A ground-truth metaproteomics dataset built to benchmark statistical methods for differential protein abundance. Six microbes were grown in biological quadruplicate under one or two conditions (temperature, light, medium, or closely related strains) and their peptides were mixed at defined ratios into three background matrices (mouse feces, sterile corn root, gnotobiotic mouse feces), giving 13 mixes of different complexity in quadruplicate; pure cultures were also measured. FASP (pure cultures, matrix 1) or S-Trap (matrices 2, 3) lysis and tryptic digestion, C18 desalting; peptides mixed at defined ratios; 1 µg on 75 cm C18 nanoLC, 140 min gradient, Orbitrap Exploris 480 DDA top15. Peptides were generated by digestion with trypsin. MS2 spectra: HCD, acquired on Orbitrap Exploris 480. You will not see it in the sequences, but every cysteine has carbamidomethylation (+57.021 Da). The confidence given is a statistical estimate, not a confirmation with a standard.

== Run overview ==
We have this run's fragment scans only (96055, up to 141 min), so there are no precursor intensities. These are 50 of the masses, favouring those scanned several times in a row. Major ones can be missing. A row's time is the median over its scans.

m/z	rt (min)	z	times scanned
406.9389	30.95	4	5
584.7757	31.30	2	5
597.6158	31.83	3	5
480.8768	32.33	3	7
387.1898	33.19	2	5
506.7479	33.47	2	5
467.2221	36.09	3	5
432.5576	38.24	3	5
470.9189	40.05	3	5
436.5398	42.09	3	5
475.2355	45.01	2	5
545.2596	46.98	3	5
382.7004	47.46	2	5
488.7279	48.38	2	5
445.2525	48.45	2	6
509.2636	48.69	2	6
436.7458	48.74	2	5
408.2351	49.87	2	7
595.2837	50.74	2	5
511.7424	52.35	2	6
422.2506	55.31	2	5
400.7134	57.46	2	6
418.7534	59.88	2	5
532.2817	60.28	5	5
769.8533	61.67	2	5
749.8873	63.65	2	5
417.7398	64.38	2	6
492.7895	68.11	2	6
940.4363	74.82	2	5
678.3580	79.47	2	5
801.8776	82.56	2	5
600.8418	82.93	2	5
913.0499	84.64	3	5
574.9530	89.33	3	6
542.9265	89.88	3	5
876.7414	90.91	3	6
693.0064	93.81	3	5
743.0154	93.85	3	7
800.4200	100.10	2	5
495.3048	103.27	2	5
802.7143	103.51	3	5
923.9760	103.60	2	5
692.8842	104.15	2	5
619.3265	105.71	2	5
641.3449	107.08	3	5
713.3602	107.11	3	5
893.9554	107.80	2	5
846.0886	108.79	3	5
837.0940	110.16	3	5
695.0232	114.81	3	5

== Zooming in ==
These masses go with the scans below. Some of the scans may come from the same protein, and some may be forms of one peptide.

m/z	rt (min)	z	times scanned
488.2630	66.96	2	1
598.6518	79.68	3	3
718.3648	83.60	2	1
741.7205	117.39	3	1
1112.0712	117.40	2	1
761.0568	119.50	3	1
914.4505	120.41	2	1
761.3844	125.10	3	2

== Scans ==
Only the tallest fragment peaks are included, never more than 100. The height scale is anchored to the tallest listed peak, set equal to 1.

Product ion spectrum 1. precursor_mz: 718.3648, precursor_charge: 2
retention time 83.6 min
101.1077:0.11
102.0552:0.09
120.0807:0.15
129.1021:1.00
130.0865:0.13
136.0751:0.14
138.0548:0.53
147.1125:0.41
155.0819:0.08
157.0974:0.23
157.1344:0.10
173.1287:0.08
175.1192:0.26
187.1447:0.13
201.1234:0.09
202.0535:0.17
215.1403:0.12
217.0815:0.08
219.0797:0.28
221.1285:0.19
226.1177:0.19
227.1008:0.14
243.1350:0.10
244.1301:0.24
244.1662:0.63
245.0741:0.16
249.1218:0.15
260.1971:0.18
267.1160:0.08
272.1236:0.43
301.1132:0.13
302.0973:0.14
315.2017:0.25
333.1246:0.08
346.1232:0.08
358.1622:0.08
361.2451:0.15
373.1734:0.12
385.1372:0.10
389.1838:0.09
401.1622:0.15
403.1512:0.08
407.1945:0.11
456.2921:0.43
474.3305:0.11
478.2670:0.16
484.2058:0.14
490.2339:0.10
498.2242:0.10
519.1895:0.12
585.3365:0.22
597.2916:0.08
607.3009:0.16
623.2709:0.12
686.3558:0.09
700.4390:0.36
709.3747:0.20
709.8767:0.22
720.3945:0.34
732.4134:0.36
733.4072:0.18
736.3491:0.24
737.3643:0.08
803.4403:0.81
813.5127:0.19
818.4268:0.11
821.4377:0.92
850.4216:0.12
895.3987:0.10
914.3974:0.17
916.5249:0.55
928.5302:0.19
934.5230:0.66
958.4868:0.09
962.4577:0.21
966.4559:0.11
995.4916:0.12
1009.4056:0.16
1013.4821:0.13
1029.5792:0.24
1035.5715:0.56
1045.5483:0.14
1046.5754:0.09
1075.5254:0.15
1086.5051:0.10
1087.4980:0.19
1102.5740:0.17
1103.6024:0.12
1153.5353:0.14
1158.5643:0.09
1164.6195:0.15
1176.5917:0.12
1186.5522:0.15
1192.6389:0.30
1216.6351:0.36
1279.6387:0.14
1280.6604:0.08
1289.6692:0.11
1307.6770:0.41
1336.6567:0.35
Candidate: VGDETLTLEYAPK
Confidence in the match: 90%
From: Probable 2nd ATP binding component of glycerol ABC transporter (pRL90076, Q1M8P0, Rhizobium johnstonii)
Ion assignments: 101.1077 = immonium K; 102.0552 = immonium E; 129.1021 = a2+; 130.0865 = y1-NH3+; 136.0751 = immonium Y; 147.1125 = y1+; 157.0974 = b2+; 187.1447 = internal-TL-CO; 215.1403 = internal-TL; 217.0815 = internal-DE-CO; 243.1350 = internal-LE; 244.1301 = a3+; 244.1662 = y2+; 245.0741 = internal-DE; 272.1236 = b3+; 302.0973 = internal-GDE; 315.2017 = y3+; 346.1232 = internal-DET; 373.1734 = a4+; 401.1622 = b4+; 478.2670 = y4+; 484.2058 = b5-H2O+; 597.2916 = b6-H2O+; 607.3009 = y5+; 709.3747 = parent-H2O++; 709.8767 = parent-H2O++ M+1; 720.3945 = y6+; 803.4403 = y7-H2O+; 821.4377 = y7+; 916.5249 = y8-H2O+; 934.5230 = y8+; 958.4868 = b9+; 1035.5715 = y9+; 1164.6195 = y10+; 1279.6387 = y11+; 1336.6567 = y12+
Likely co-fragmented peptide: AM(ox)NGEIAFEPALR/2 at m/z 717.86, with 175.1192 = y1+; 219.0797 = b2+; 333.1246 = b3+; 456.2921 = y4+; 519.1895 = b5+; 585.3365 = y5+; 1216.6351 = y11+

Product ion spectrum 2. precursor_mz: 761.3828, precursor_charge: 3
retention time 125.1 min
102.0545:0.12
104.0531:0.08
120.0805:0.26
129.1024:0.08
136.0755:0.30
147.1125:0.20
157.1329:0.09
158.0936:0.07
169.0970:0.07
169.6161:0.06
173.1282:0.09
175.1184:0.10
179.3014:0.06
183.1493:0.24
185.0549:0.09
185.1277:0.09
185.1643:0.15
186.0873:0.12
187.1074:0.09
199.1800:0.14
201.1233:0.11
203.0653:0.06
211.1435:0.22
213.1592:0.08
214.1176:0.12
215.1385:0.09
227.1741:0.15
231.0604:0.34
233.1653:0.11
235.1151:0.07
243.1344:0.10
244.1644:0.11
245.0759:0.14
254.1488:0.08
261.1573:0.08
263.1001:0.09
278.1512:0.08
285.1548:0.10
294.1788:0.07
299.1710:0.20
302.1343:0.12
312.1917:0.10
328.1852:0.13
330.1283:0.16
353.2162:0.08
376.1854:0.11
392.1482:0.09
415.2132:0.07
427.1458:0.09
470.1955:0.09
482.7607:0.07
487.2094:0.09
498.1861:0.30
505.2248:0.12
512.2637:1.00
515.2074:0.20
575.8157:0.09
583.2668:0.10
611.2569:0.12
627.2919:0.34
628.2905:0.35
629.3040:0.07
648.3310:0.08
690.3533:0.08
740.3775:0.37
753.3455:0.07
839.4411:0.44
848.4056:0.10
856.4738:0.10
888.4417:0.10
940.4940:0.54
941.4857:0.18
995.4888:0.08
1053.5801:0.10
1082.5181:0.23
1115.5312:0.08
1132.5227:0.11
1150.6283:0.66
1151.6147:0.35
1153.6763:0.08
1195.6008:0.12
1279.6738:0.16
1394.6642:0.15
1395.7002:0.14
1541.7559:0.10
Candidate: N(deam)DVNAILFDEPLTVIDPHMK
Confidence in the match: 95%
From: Probable 2nd ATP binding component of glycerol ABC transporter (pRL90076, Q1M8P0, Rhizobium johnstonii)
Ion assignments: 102.0545 = immonium E; 104.0531 = immonium M; 120.0805 = immonium F; 129.1024 = y1-H2O+; 147.1125 = y1+; 157.1329 = internal-AI-CO; 158.0936 = internal-NA-CO; 173.1282 = internal-TV-CO; 183.1493 = internal-PL-CO; 185.1277 = internal-AI; 185.1643 = internal-VI-CO; 186.0873 = internal-NA; 199.1800 = internal-IL-CO; 201.1233 = internal-TV; 203.0653 = a2+; 211.1435 = internal-PL; 213.1592 = internal-VI; 214.1176 = internal-VN; 215.1385 = internal-LT; 227.1741 = internal-IL; 231.0604 = b2+; 233.1653 = internal-LF-CO; 245.0759 = internal-DE; 261.1573 = internal-LF; 263.1001 = internal-FD; 278.1512 = y2+; 285.1548 = internal-VNA; 294.1788 = internal-PLT-H2O; 299.1710 = internal-NAI; 302.1343 = a3+; 312.1917 = internal-PLT; 328.1852 = internal-VID; 330.1283 = b3+; 376.1854 = internal-LFD; 415.2132 = y3+; 427.1458 = b4-NH3+; 498.1861 = b5-NH3+; 505.2248 = internal-LFDE; 512.2637 = y4+; 515.2074 = b5+; 575.8157 = y10++; 611.2569 = b6-NH3+; 627.2919 = y5+; 628.2905 = b6+; 740.3775 = y6+; 839.4411 = y7+; 888.4417 = b8+; 940.4940 = y8+; 1053.5801 = y9+; 1132.5227 = b10+; 1150.6283 = y10+; 1279.6738 = y11+; 1541.7559 = y13+

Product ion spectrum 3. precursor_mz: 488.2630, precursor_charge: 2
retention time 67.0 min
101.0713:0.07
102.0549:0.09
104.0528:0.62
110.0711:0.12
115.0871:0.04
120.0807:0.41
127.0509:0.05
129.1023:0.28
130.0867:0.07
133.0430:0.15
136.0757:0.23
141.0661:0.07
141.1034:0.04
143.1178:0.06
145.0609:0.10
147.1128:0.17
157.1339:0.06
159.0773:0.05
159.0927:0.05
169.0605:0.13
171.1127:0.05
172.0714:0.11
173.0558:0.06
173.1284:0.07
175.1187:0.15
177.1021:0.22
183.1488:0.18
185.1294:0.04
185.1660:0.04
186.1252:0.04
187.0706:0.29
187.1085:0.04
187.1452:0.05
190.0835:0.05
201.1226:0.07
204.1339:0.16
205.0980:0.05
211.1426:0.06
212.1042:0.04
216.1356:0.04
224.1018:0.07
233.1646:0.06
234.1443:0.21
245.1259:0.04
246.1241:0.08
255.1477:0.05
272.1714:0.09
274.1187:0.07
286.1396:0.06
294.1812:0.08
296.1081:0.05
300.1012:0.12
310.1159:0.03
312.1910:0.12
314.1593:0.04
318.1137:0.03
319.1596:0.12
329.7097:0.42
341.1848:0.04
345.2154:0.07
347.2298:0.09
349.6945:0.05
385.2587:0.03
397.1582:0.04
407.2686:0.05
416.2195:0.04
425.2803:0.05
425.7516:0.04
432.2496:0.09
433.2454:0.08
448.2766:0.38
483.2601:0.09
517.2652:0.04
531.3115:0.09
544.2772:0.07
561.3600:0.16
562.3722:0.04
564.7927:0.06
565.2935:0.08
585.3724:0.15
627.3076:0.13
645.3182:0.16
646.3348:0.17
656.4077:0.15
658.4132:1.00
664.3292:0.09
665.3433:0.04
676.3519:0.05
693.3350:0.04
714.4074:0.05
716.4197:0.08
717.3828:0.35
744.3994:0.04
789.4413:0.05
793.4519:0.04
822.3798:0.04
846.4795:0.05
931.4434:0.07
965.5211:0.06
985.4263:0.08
Candidate: EGMPITISK
Confidence in the match: 99%
From: Probable 2nd ATP binding component of glycerol ABC transporter (pRL90076, Q1M8P0, Rhizobium johnstonii)
Ion assignments: 102.0549 = a1+; 104.0528 = immonium M; 129.1023 = y1-H2O+; 130.0867 = y1-NH3+; 147.1128 = y1+; 159.0773 = a2+; 169.0605 = b2-H2O+; 187.0706 = b2+; 216.1356 = y2-H2O+; 234.1443 = y2+; 294.1812 = internal-PIT-H2O; 300.1012 = b3-H2O+; 312.1910 = internal-PIT; 318.1137 = b3+; 329.7097 = y6++; 347.2298 = y3+; 397.1582 = b4-H2O+; 448.2766 = y4+; 561.3600 = y5+; 658.4132 = y6+; 846.4795 = y8+
Likely co-fragmented peptide: KSEAQTVADVLDGK/3 at m/z 487.59, with 204.1339 = y2+; 319.1596 = y3+; 531.3115 = y5+; 645.3182 = b6+; 717.3828 = y7+

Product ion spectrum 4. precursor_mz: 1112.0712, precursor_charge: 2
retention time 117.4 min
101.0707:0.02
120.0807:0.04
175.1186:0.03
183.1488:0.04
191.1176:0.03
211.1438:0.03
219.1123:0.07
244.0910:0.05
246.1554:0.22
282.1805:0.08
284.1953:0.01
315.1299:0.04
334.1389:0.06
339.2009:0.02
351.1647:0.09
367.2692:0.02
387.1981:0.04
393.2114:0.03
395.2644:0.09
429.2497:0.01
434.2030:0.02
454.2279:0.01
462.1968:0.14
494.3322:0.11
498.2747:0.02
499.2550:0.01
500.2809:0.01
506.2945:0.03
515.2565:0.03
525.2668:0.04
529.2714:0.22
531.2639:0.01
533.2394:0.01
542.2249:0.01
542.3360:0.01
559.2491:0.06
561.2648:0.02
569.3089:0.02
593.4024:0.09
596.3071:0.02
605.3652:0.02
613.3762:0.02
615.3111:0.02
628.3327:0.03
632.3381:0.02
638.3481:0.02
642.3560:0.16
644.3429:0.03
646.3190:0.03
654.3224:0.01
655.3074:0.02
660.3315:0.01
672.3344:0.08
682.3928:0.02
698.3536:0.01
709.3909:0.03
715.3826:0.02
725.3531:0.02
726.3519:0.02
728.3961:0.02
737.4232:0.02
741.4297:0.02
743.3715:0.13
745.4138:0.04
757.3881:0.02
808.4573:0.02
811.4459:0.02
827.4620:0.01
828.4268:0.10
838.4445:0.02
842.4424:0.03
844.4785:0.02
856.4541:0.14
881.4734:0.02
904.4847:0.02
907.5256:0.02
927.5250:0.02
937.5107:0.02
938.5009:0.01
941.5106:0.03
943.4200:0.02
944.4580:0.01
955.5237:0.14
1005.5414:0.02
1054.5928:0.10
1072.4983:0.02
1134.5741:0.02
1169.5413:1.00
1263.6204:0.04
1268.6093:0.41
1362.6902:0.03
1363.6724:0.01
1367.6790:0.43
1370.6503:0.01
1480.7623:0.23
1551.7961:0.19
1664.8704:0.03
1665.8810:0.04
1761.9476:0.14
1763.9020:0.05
Candidate: FADQPIAIVVPEDADIPADAR
Confidence in the match: 99%
From: Probable 2nd ATP binding component of glycerol ABC transporter (pRL90076, Q1M8P0, Rhizobium johnstonii)
Ion assignments: 101.0707 = immonium Q; 120.0807 = immonium F; 175.1186 = y1+; 183.1488 = internal-PI-CO; 191.1176 = a2+; 211.1438 = internal-PI; 219.1123 = b2+; 244.0910 = internal-DQ; 246.1554 = y2+; 282.1805 = internal-PIA; 284.1953 = internal-AIV; 315.1299 = internal-ADQ; 334.1389 = b3+; 339.2009 = internal-QPI; 395.2644 = internal-PIAI; 434.2030 = a4+; 454.2279 = internal-DQPI; 462.1968 = b4+; 494.3322 = internal-PIAIV; 529.2714 = y5+; 542.2249 = b5-NH3+; 559.2491 = b5+; 593.4024 = internal-PIAIVV; 642.3560 = y6+; 644.3429 = a6+; 654.3224 = b6-H2O+; 655.3074 = b6-NH3+; 672.3344 = b6+; 743.3715 = b7+; 757.3881 = y7+; 828.4268 = y8+; 838.4445 = b8-H2O+; 856.4541 = b8+; 881.4734 = y17++; 927.5250 = a9+; 937.5107 = b9-H2O+; 938.5009 = b9-NH3+; 955.5237 = b9+; 1054.5928 = b10+; 1072.4983 = y10+; 1169.5413 = y11+; 1268.6093 = y12+; 1367.6790 = y13+; 1480.7623 = y14+; 1551.7961 = y15+; 1664.8704 = y16+; 1665.8810 = y16+ M+1; 1761.9476 = y17+

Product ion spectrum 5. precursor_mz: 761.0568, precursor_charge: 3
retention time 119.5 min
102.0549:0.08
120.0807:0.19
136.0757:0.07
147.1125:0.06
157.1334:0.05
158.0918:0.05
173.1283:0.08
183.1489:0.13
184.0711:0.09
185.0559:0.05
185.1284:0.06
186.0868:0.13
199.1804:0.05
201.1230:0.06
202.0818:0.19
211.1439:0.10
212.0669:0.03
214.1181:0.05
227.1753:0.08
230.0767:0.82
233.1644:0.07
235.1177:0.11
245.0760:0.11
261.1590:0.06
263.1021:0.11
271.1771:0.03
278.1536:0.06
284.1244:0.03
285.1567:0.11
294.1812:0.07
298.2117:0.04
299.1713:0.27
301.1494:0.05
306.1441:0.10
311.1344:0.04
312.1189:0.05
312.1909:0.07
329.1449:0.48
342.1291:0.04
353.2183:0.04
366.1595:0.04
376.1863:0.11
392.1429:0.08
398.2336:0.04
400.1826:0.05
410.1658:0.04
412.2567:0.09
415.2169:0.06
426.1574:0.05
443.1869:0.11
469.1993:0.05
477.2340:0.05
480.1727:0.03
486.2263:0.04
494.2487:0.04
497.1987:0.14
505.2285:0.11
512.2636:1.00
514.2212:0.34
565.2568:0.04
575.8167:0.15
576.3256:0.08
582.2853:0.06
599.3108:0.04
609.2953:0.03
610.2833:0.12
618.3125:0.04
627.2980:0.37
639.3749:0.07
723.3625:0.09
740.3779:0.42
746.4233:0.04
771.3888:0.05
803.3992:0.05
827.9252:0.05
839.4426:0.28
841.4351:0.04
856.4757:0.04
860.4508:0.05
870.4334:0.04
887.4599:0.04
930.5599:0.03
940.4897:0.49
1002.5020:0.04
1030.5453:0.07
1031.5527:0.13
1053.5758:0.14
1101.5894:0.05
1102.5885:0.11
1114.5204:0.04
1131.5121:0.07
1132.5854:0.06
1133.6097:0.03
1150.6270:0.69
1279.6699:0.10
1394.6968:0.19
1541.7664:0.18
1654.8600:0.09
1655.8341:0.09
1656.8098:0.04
Compared with scan 2, the neutral mass is about 0.98 Da lighter. Shared peaks include that scan's y4+, y6+, y7+, y8+, y9+, y10+, y10++ and y11+. Moved by the same mass: scan 2's b2+ to 230.0767, b3+ to 329.1449, b5+ to 514.2212, b8+ to 887.4599.
Candidate: NDVNAILFDEPLTVIDPHMK
Confidence in the match: 99%
From: Probable 2nd ATP binding component of glycerol ABC transporter (pRL90076, Q1M8P0, Rhizobium johnstonii)
Ion assignments: 102.0549 = immonium E; 120.0807 = immonium F; 147.1125 = y1+; 157.1334 = internal-AI-CO; 158.0918 = internal-NA-CO; 173.1283 = internal-TV-CO; 183.1489 = internal-PL-CO; 185.1284 = internal-AI; 186.0868 = internal-NA; 199.1804 = internal-IL-CO; 201.1230 = internal-TV; 202.0818 = a2+; 211.1439 = internal-PL; 212.0669 = b2-H2O+; 214.1181 = internal-VN; 227.1753 = internal-IL; 230.0767 = b2+; 233.1644 = internal-LF-CO; 235.1177 = internal-PH; 245.0760 = internal-DE; 261.1590 = internal-LF; 263.1021 = internal-FD; 278.1536 = y2+; 285.1567 = internal-VNA; 294.1812 = internal-PLT-H2O; 298.2117 = internal-AIL; 299.1713 = internal-NAI; 301.1494 = a3+; 311.1344 = b3-H2O+; 312.1189 = b3-NH3+; 312.1909 = internal-PLT; 329.1449 = b3+; 342.1291 = internal-DEP; 366.1595 = internal-PHM; 376.1863 = internal-LFD; 392.1429 = internal-FDE; 400.1826 = internal-DVNA; 412.2567 = internal-NAIL; 415.2169 = y3+; 426.1574 = b4-NH3+; 443.1869 = b4+; 486.2263 = a5+; 497.1987 = b5-NH3+; 505.2285 = internal-LFDE; 512.2636 = y4+; 514.2212 = b5+; 575.8167 = y10++; 609.2953 = b6-H2O+; 610.2833 = b6-NH3+; 723.3625 = b7-NH3+; 740.3779 = y6+; 771.3888 = y13++; 827.9252 = y14++; 839.4426 = y7+; 870.4334 = b8-NH3+; 887.4599 = b8+; 940.4897 = y8+; 1053.5758 = y9+; 1133.6097 = y10-NH3+; 1150.6270 = y10+; 1279.6699 = y11+; 1394.6968 = y12+; 1541.7664 = b14+; 1654.8600 = b15+
Likely co-fragmented peptide: SFAIAGIDGITDALR/2 at m/z 760.41, with 306.1441 = b3+; 860.4508 = y8+; 1030.5453 = y10+; 1101.5894 = y11+

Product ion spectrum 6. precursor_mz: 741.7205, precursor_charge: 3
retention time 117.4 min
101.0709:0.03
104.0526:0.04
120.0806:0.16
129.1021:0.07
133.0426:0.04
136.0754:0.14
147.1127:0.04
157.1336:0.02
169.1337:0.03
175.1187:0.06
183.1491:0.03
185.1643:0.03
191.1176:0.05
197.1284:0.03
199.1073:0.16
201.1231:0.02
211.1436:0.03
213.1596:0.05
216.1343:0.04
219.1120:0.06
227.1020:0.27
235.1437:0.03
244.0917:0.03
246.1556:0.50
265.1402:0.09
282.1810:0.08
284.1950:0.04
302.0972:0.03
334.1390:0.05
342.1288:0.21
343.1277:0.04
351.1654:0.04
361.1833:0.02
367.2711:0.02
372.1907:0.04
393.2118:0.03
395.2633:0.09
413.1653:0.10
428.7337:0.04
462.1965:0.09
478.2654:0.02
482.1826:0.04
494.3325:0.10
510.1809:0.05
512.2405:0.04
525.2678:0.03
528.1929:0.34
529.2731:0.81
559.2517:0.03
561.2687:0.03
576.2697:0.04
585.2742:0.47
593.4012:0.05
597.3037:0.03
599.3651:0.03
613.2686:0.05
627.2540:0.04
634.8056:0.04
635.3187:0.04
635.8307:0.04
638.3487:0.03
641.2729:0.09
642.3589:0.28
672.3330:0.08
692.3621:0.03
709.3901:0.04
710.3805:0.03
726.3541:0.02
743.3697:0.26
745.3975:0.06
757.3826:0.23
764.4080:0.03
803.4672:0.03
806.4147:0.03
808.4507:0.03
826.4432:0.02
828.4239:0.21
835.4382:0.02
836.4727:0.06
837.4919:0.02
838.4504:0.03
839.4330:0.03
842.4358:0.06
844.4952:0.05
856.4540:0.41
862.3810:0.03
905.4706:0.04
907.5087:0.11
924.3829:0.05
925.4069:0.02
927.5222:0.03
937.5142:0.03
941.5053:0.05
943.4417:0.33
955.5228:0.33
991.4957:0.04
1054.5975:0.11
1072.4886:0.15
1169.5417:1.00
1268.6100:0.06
Same neutral mass as scan 4, in a different charge state and at about the same time. Shared peaks include scan 4's y2+, y5+, y6+, y7+, y8+, y10+, y11+ and y12+.
Candidate: FADQPIAIVVPEDADIPADAR
Confidence in the match: 90%
From: Probable 2nd ATP binding component of glycerol ABC transporter (pRL90076, Q1M8P0, Rhizobium johnstonii)
Ion assignments: 101.0709 = immonium Q; 120.0806 = immonium F; 169.1337 = internal-VP-CO; 175.1187 = y1+; 183.1491 = internal-PI-CO; 185.1643 = internal-IV-CO; 191.1176 = a2+; 197.1284 = internal-VP; 199.1073 = internal-PE-CO; 211.1436 = internal-PI; 213.1596 = internal-IV; 219.1120 = b2+; 227.1020 = internal-PE; 244.0917 = internal-DQ; 246.1556 = y2+; 265.1402 = y5++; 282.1810 = internal-PIA; 284.1950 = internal-AIV; 302.0972 = internal-DAD; 334.1390 = b3+; 342.1288 = internal-PED; 361.1833 = y3+; 395.2633 = internal-PIAI; 413.1653 = internal-PEDA; 462.1965 = b4+; 494.3325 = internal-PIAIV; 512.2405 = y5-NH3+; 528.1929 = internal-PEDAD; 529.2731 = y5+; 559.2517 = b5+; 576.2697 = y11-H2O++; 585.2742 = y11++; 593.4012 = internal-PIAIVV; 634.8056 = y12++; 641.2729 = internal-PEDADI; 642.3589 = y6+; 672.3330 = b6+; 743.3697 = b7+; 757.3826 = y7+; 828.4239 = y8+; 838.4504 = b8-H2O+; 839.4330 = b8-NH3+; 856.4540 = b8+; 927.5222 = a9+; 937.5142 = b9-H2O+; 943.4417 = y9+; 955.5228 = b9+; 1054.5975 = b10+; 1072.4886 = y10+; 1169.5417 = y11+; 1268.6100 = y12+

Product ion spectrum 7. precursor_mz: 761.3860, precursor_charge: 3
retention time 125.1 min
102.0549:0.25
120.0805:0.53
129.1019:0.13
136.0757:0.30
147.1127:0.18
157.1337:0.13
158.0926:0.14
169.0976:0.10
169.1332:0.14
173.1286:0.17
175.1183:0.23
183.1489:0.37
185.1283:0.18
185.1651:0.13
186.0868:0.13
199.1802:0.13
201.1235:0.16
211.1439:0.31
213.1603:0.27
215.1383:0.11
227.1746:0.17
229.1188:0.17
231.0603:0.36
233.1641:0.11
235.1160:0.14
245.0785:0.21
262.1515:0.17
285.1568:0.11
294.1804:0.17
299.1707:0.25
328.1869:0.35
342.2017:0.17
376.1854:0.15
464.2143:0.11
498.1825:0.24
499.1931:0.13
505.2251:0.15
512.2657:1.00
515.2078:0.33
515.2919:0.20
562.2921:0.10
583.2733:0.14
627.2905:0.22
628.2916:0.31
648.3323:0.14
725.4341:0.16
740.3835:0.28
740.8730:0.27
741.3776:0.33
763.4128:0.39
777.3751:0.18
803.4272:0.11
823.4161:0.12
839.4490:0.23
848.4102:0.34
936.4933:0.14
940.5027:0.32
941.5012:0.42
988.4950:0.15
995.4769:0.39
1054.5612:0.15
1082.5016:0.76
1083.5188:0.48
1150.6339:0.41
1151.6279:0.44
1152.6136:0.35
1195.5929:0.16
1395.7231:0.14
The same precursor as scan 2 and at about the same time. The peaks in common include that scan's b6+, y1+, y4+, y5+, y6+, y7+, y8+ and y10+.
Candidate: N(deam)DVNAILFDEPLTVIDPHMK
Confidence in the match: 95%
From: Probable 2nd ATP binding component of glycerol ABC transporter (pRL90076, Q1M8P0, Rhizobium johnstonii)
Ion assignments: 102.0549 = immonium E; 120.0805 = immonium F; 129.1019 = y1-H2O+; 147.1127 = y1+; 231.0603 = b2+; 285.1568 = internal-VNA; 299.1707 = internal-NAI; 328.1869 = internal-VID; 376.1854 = internal-LFD; 498.1825 = b5-NH3+; 512.2657 = y4+; 515.2078 = b5+; 627.2905 = y5+; 628.2916 = b6+; 740.3835 = y6+; 741.3776 = b7+; 839.4490 = y7+; 940.5027 = y8+; 1150.6339 = y10+; 1151.6279 = y10+ M+1

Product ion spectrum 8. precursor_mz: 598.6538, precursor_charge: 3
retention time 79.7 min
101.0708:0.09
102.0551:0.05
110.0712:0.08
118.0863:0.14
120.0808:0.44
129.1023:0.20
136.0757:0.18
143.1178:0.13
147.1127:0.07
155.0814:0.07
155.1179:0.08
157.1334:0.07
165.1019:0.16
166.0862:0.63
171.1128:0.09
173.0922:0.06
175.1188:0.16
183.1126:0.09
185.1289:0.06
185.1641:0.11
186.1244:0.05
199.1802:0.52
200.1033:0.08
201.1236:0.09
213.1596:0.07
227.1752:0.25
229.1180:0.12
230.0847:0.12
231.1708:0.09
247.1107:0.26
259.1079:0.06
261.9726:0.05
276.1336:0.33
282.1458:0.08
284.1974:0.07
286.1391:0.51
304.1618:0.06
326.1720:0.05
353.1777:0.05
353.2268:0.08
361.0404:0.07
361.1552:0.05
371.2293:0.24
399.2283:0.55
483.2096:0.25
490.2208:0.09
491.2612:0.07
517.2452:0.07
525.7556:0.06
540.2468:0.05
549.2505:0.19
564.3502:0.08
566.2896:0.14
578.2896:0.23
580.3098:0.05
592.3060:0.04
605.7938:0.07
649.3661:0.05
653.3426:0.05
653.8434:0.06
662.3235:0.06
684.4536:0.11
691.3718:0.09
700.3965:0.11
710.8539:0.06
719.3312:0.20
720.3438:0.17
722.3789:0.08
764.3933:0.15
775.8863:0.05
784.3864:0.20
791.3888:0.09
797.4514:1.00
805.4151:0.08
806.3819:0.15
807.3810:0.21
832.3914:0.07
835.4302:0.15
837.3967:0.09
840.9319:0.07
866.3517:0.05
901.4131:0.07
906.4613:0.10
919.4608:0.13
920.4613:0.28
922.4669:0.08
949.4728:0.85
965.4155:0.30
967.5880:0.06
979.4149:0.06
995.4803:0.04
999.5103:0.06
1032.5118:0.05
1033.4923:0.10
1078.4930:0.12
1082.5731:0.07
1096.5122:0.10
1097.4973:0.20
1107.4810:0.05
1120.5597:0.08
Candidate: ILFDGKDVTNLSTQSR
Confidence in the match: 99%
From: Probable 2nd ATP binding component of glycerol ABC transporter (pRL90076, Q1M8P0, Rhizobium johnstonii)
Ion assignments: 101.0708 = immonium Q; 120.0808 = immonium F; 175.1188 = y1+; 199.1802 = a2+; 227.1752 = b2+; 491.2612 = y4+; 578.2896 = y5+; 653.3426 = y12++; 653.8434 = y12++ M+1; 691.3718 = y6+; 710.8539 = y13++; 784.3864 = y14++; 805.4151 = y7+; 840.9319 = y15++; 906.4613 = y8+; 1120.5597 = y10+
Likely co-fragmented peptide: VM(ox)NADRFDLV/2 at m/z 598.29, with 118.0863 = y1+; 231.1708 = y2+; 247.1107 = b2+; 361.1552 = b3+; 649.3661 = y5+; 764.3933 = y6+; 835.4302 = y7+; 949.4728 = y8+; 965.4155 = b8+; 1078.4930 = b9+; 1096.5122 = y9+

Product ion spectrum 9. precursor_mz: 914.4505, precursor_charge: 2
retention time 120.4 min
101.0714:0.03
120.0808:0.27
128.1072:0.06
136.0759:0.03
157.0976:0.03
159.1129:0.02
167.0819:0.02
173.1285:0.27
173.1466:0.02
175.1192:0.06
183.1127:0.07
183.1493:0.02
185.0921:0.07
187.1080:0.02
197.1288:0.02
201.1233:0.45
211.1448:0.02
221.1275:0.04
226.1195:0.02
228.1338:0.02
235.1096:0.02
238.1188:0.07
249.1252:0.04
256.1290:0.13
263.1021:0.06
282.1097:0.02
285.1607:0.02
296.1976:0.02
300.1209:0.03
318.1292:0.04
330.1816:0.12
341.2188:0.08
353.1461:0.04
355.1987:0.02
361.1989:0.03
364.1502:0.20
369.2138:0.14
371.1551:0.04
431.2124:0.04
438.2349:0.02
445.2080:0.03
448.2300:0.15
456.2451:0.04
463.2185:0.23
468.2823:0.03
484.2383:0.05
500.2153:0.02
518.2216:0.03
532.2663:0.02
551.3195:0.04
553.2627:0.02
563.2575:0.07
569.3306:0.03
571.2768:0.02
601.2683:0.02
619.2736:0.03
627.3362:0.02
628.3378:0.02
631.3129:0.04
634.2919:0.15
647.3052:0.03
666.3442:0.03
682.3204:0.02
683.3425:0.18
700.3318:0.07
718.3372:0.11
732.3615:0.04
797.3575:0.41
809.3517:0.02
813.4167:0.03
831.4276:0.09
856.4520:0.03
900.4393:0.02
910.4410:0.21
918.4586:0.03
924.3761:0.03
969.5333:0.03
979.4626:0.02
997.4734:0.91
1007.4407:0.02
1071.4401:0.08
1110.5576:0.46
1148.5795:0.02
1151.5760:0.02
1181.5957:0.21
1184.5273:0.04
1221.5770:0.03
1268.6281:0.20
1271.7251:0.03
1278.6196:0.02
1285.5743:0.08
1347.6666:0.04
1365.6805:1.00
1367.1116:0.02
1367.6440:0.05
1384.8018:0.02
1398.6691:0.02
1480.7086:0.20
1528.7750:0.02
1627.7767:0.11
Candidate: VTFDPSAISIYADSWR
Confidence in the match: 99%
From: Probable 2nd ATP binding component of glycerol ABC transporter (pRL90076, Q1M8P0, Rhizobium johnstonii)
Ion assignments: 120.0808 = immonium F; 136.0759 = immonium Y; 157.0976 = internal-PS-CO; 167.0819 = internal-PS-H2O; 173.1285 = a2+; 175.1192 = y1+; 183.1127 = b2-H2O+; 185.0921 = internal-PS; 201.1233 = b2+; 221.1275 = internal-TF-CO; 235.1096 = internal-YA; 238.1188 = internal-PSA-H2O; 249.1252 = internal-TF; 256.1290 = internal-PSA; 263.1021 = internal-FD; 282.1097 = internal-DPS-H2O; 300.1209 = internal-DPS; 330.1816 = b3-H2O+; 361.1989 = y2+; 364.1502 = internal-TFD; 369.2138 = internal-PSAI; 371.1551 = internal-DPSA; 445.2080 = b4-H2O+; 448.2300 = y3+; 456.2451 = internal-PSAIS; 463.2185 = b4+; 563.2575 = y4+; 569.3306 = internal-PSAISI; 634.2919 = y5+; 647.3052 = b6+; 683.3425 = y12++; 700.3318 = b7-H2O+; 718.3372 = b7+; 797.3575 = y6+; 813.4167 = b8-H2O+; 831.4276 = b8+; 900.4393 = b9-H2O+; 910.4410 = y7+; 918.4586 = b9+; 979.4626 = y8-H2O+; 997.4734 = y8+; 1110.5576 = y9+; 1181.5957 = y10+; 1268.6281 = y11+; 1347.6666 = y12-H2O+; 1365.6805 = y12+; 1480.7086 = y13+; 1627.7767 = y14+
Likely co-fragmented peptide: TTDLLTLFDADEATM(ox)R/2 at m/z 914.93, with 318.1292 = b3+; 431.2124 = b4+; 809.3517 = y7+; 924.3761 = y8+; 1071.4401 = y9+; 1184.5273 = y10+; 1285.5743 = y11+

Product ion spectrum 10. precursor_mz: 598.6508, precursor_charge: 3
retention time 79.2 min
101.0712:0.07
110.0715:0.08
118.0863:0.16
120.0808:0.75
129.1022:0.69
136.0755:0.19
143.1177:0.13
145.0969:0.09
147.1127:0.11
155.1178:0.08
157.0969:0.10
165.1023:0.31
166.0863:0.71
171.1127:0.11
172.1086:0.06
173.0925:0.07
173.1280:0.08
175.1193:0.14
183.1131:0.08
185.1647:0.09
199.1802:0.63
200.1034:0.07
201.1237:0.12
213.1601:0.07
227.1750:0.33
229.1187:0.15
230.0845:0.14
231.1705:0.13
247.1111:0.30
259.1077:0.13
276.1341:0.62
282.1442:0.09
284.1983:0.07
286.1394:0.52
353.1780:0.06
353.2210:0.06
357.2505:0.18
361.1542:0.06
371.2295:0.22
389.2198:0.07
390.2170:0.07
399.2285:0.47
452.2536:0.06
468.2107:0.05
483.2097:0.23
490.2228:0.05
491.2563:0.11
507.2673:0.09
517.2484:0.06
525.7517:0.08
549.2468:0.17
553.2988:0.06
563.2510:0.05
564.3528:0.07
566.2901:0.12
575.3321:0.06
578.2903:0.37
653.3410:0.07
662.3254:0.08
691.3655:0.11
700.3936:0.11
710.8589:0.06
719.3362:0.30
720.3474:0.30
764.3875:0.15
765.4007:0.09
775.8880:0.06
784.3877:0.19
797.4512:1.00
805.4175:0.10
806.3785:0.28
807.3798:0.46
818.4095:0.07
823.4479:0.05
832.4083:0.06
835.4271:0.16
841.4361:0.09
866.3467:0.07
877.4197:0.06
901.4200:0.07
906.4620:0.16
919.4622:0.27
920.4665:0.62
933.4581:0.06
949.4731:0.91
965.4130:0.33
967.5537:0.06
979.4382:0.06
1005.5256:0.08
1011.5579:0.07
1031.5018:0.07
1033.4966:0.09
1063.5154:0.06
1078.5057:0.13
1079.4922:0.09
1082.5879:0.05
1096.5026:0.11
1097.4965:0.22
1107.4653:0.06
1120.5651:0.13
The same precursor as scan 8 and at about the same time. Recurring here: that scan's y5+, y6+, y7+, y8+, y10+, y12++, y13++ and y14++.
Candidate: ILFDGKDVTNLSTQSR
Confidence in the match: 99%
From: Probable 2nd ATP binding component of glycerol ABC transporter (pRL90076, Q1M8P0, Rhizobium johnstonii)
Ion assignments: 101.0712 = immonium Q; 120.0808 = immonium F; 175.1193 = y1+; 199.1802 = a2+; 227.1750 = b2+; 491.2563 = y4+; 578.2903 = y5+; 653.3410 = y12++; 691.3655 = y6+; 710.8589 = y13++; 775.8880 = y14-NH3++; 784.3877 = y14++; 805.4175 = y7+; 832.4083 = y15-NH3++; 906.4620 = y8+; 1005.5256 = y9+; 1120.5651 = y10+
Likely co-fragmented peptide: VM(ox)NADRFDLV/2 at m/z 598.29, with 118.0863 = y1+; 231.1705 = y2+; 247.1111 = b2+; 361.1542 = b3+; 835.4271 = y7+; 949.4731 = y8+; 965.4130 = b8+; 1096.5026 = y9+

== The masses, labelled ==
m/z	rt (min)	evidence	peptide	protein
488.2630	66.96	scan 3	EGMPITISK	Probable 2nd ATP binding component of glycerol ABC transporter (Q1M8P0)
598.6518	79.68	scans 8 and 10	ILFDGKDVTNLSTQSR	Probable 2nd ATP binding component of glycerol ABC transporter (Q1M8P0)
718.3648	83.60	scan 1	VGDETLTLEYAPK	Probable 2nd ATP binding component of glycerol ABC transporter (Q1M8P0)
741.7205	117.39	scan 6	FADQPIAIVVPEDADIPADAR	Probable 2nd ATP binding component of glycerol ABC transporter (Q1M8P0)
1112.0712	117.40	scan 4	FADQPIAIVVPEDADIPADAR	Probable 2nd ATP binding component of glycerol ABC transporter (Q1M8P0)
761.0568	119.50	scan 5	NDVNAILFDEPLTVIDPHMK	Probable 2nd ATP binding component of glycerol ABC transporter (Q1M8P0)
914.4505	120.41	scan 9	VTFDPSAISIYADSWR	Probable 2nd ATP binding component of glycerol ABC transporter (Q1M8P0)
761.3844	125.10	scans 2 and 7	N(deam)DVNAILFDEPLTVIDPHMK	Probable 2nd ATP binding component of glycerol ABC transporter (Q1M8P0)

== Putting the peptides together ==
- Scans 1, 2, 3, 4, 5, 6, 7, 8, 9 and 10: 6 peptides of Probable 2nd ATP binding component of glycerol ABC transporter (pRL90076, Q1M8P0, Rhizobium johnstonii). These scans cover residues 66-81, 157-176, 260-272, 293-301 and 315-351 of its 356 residues.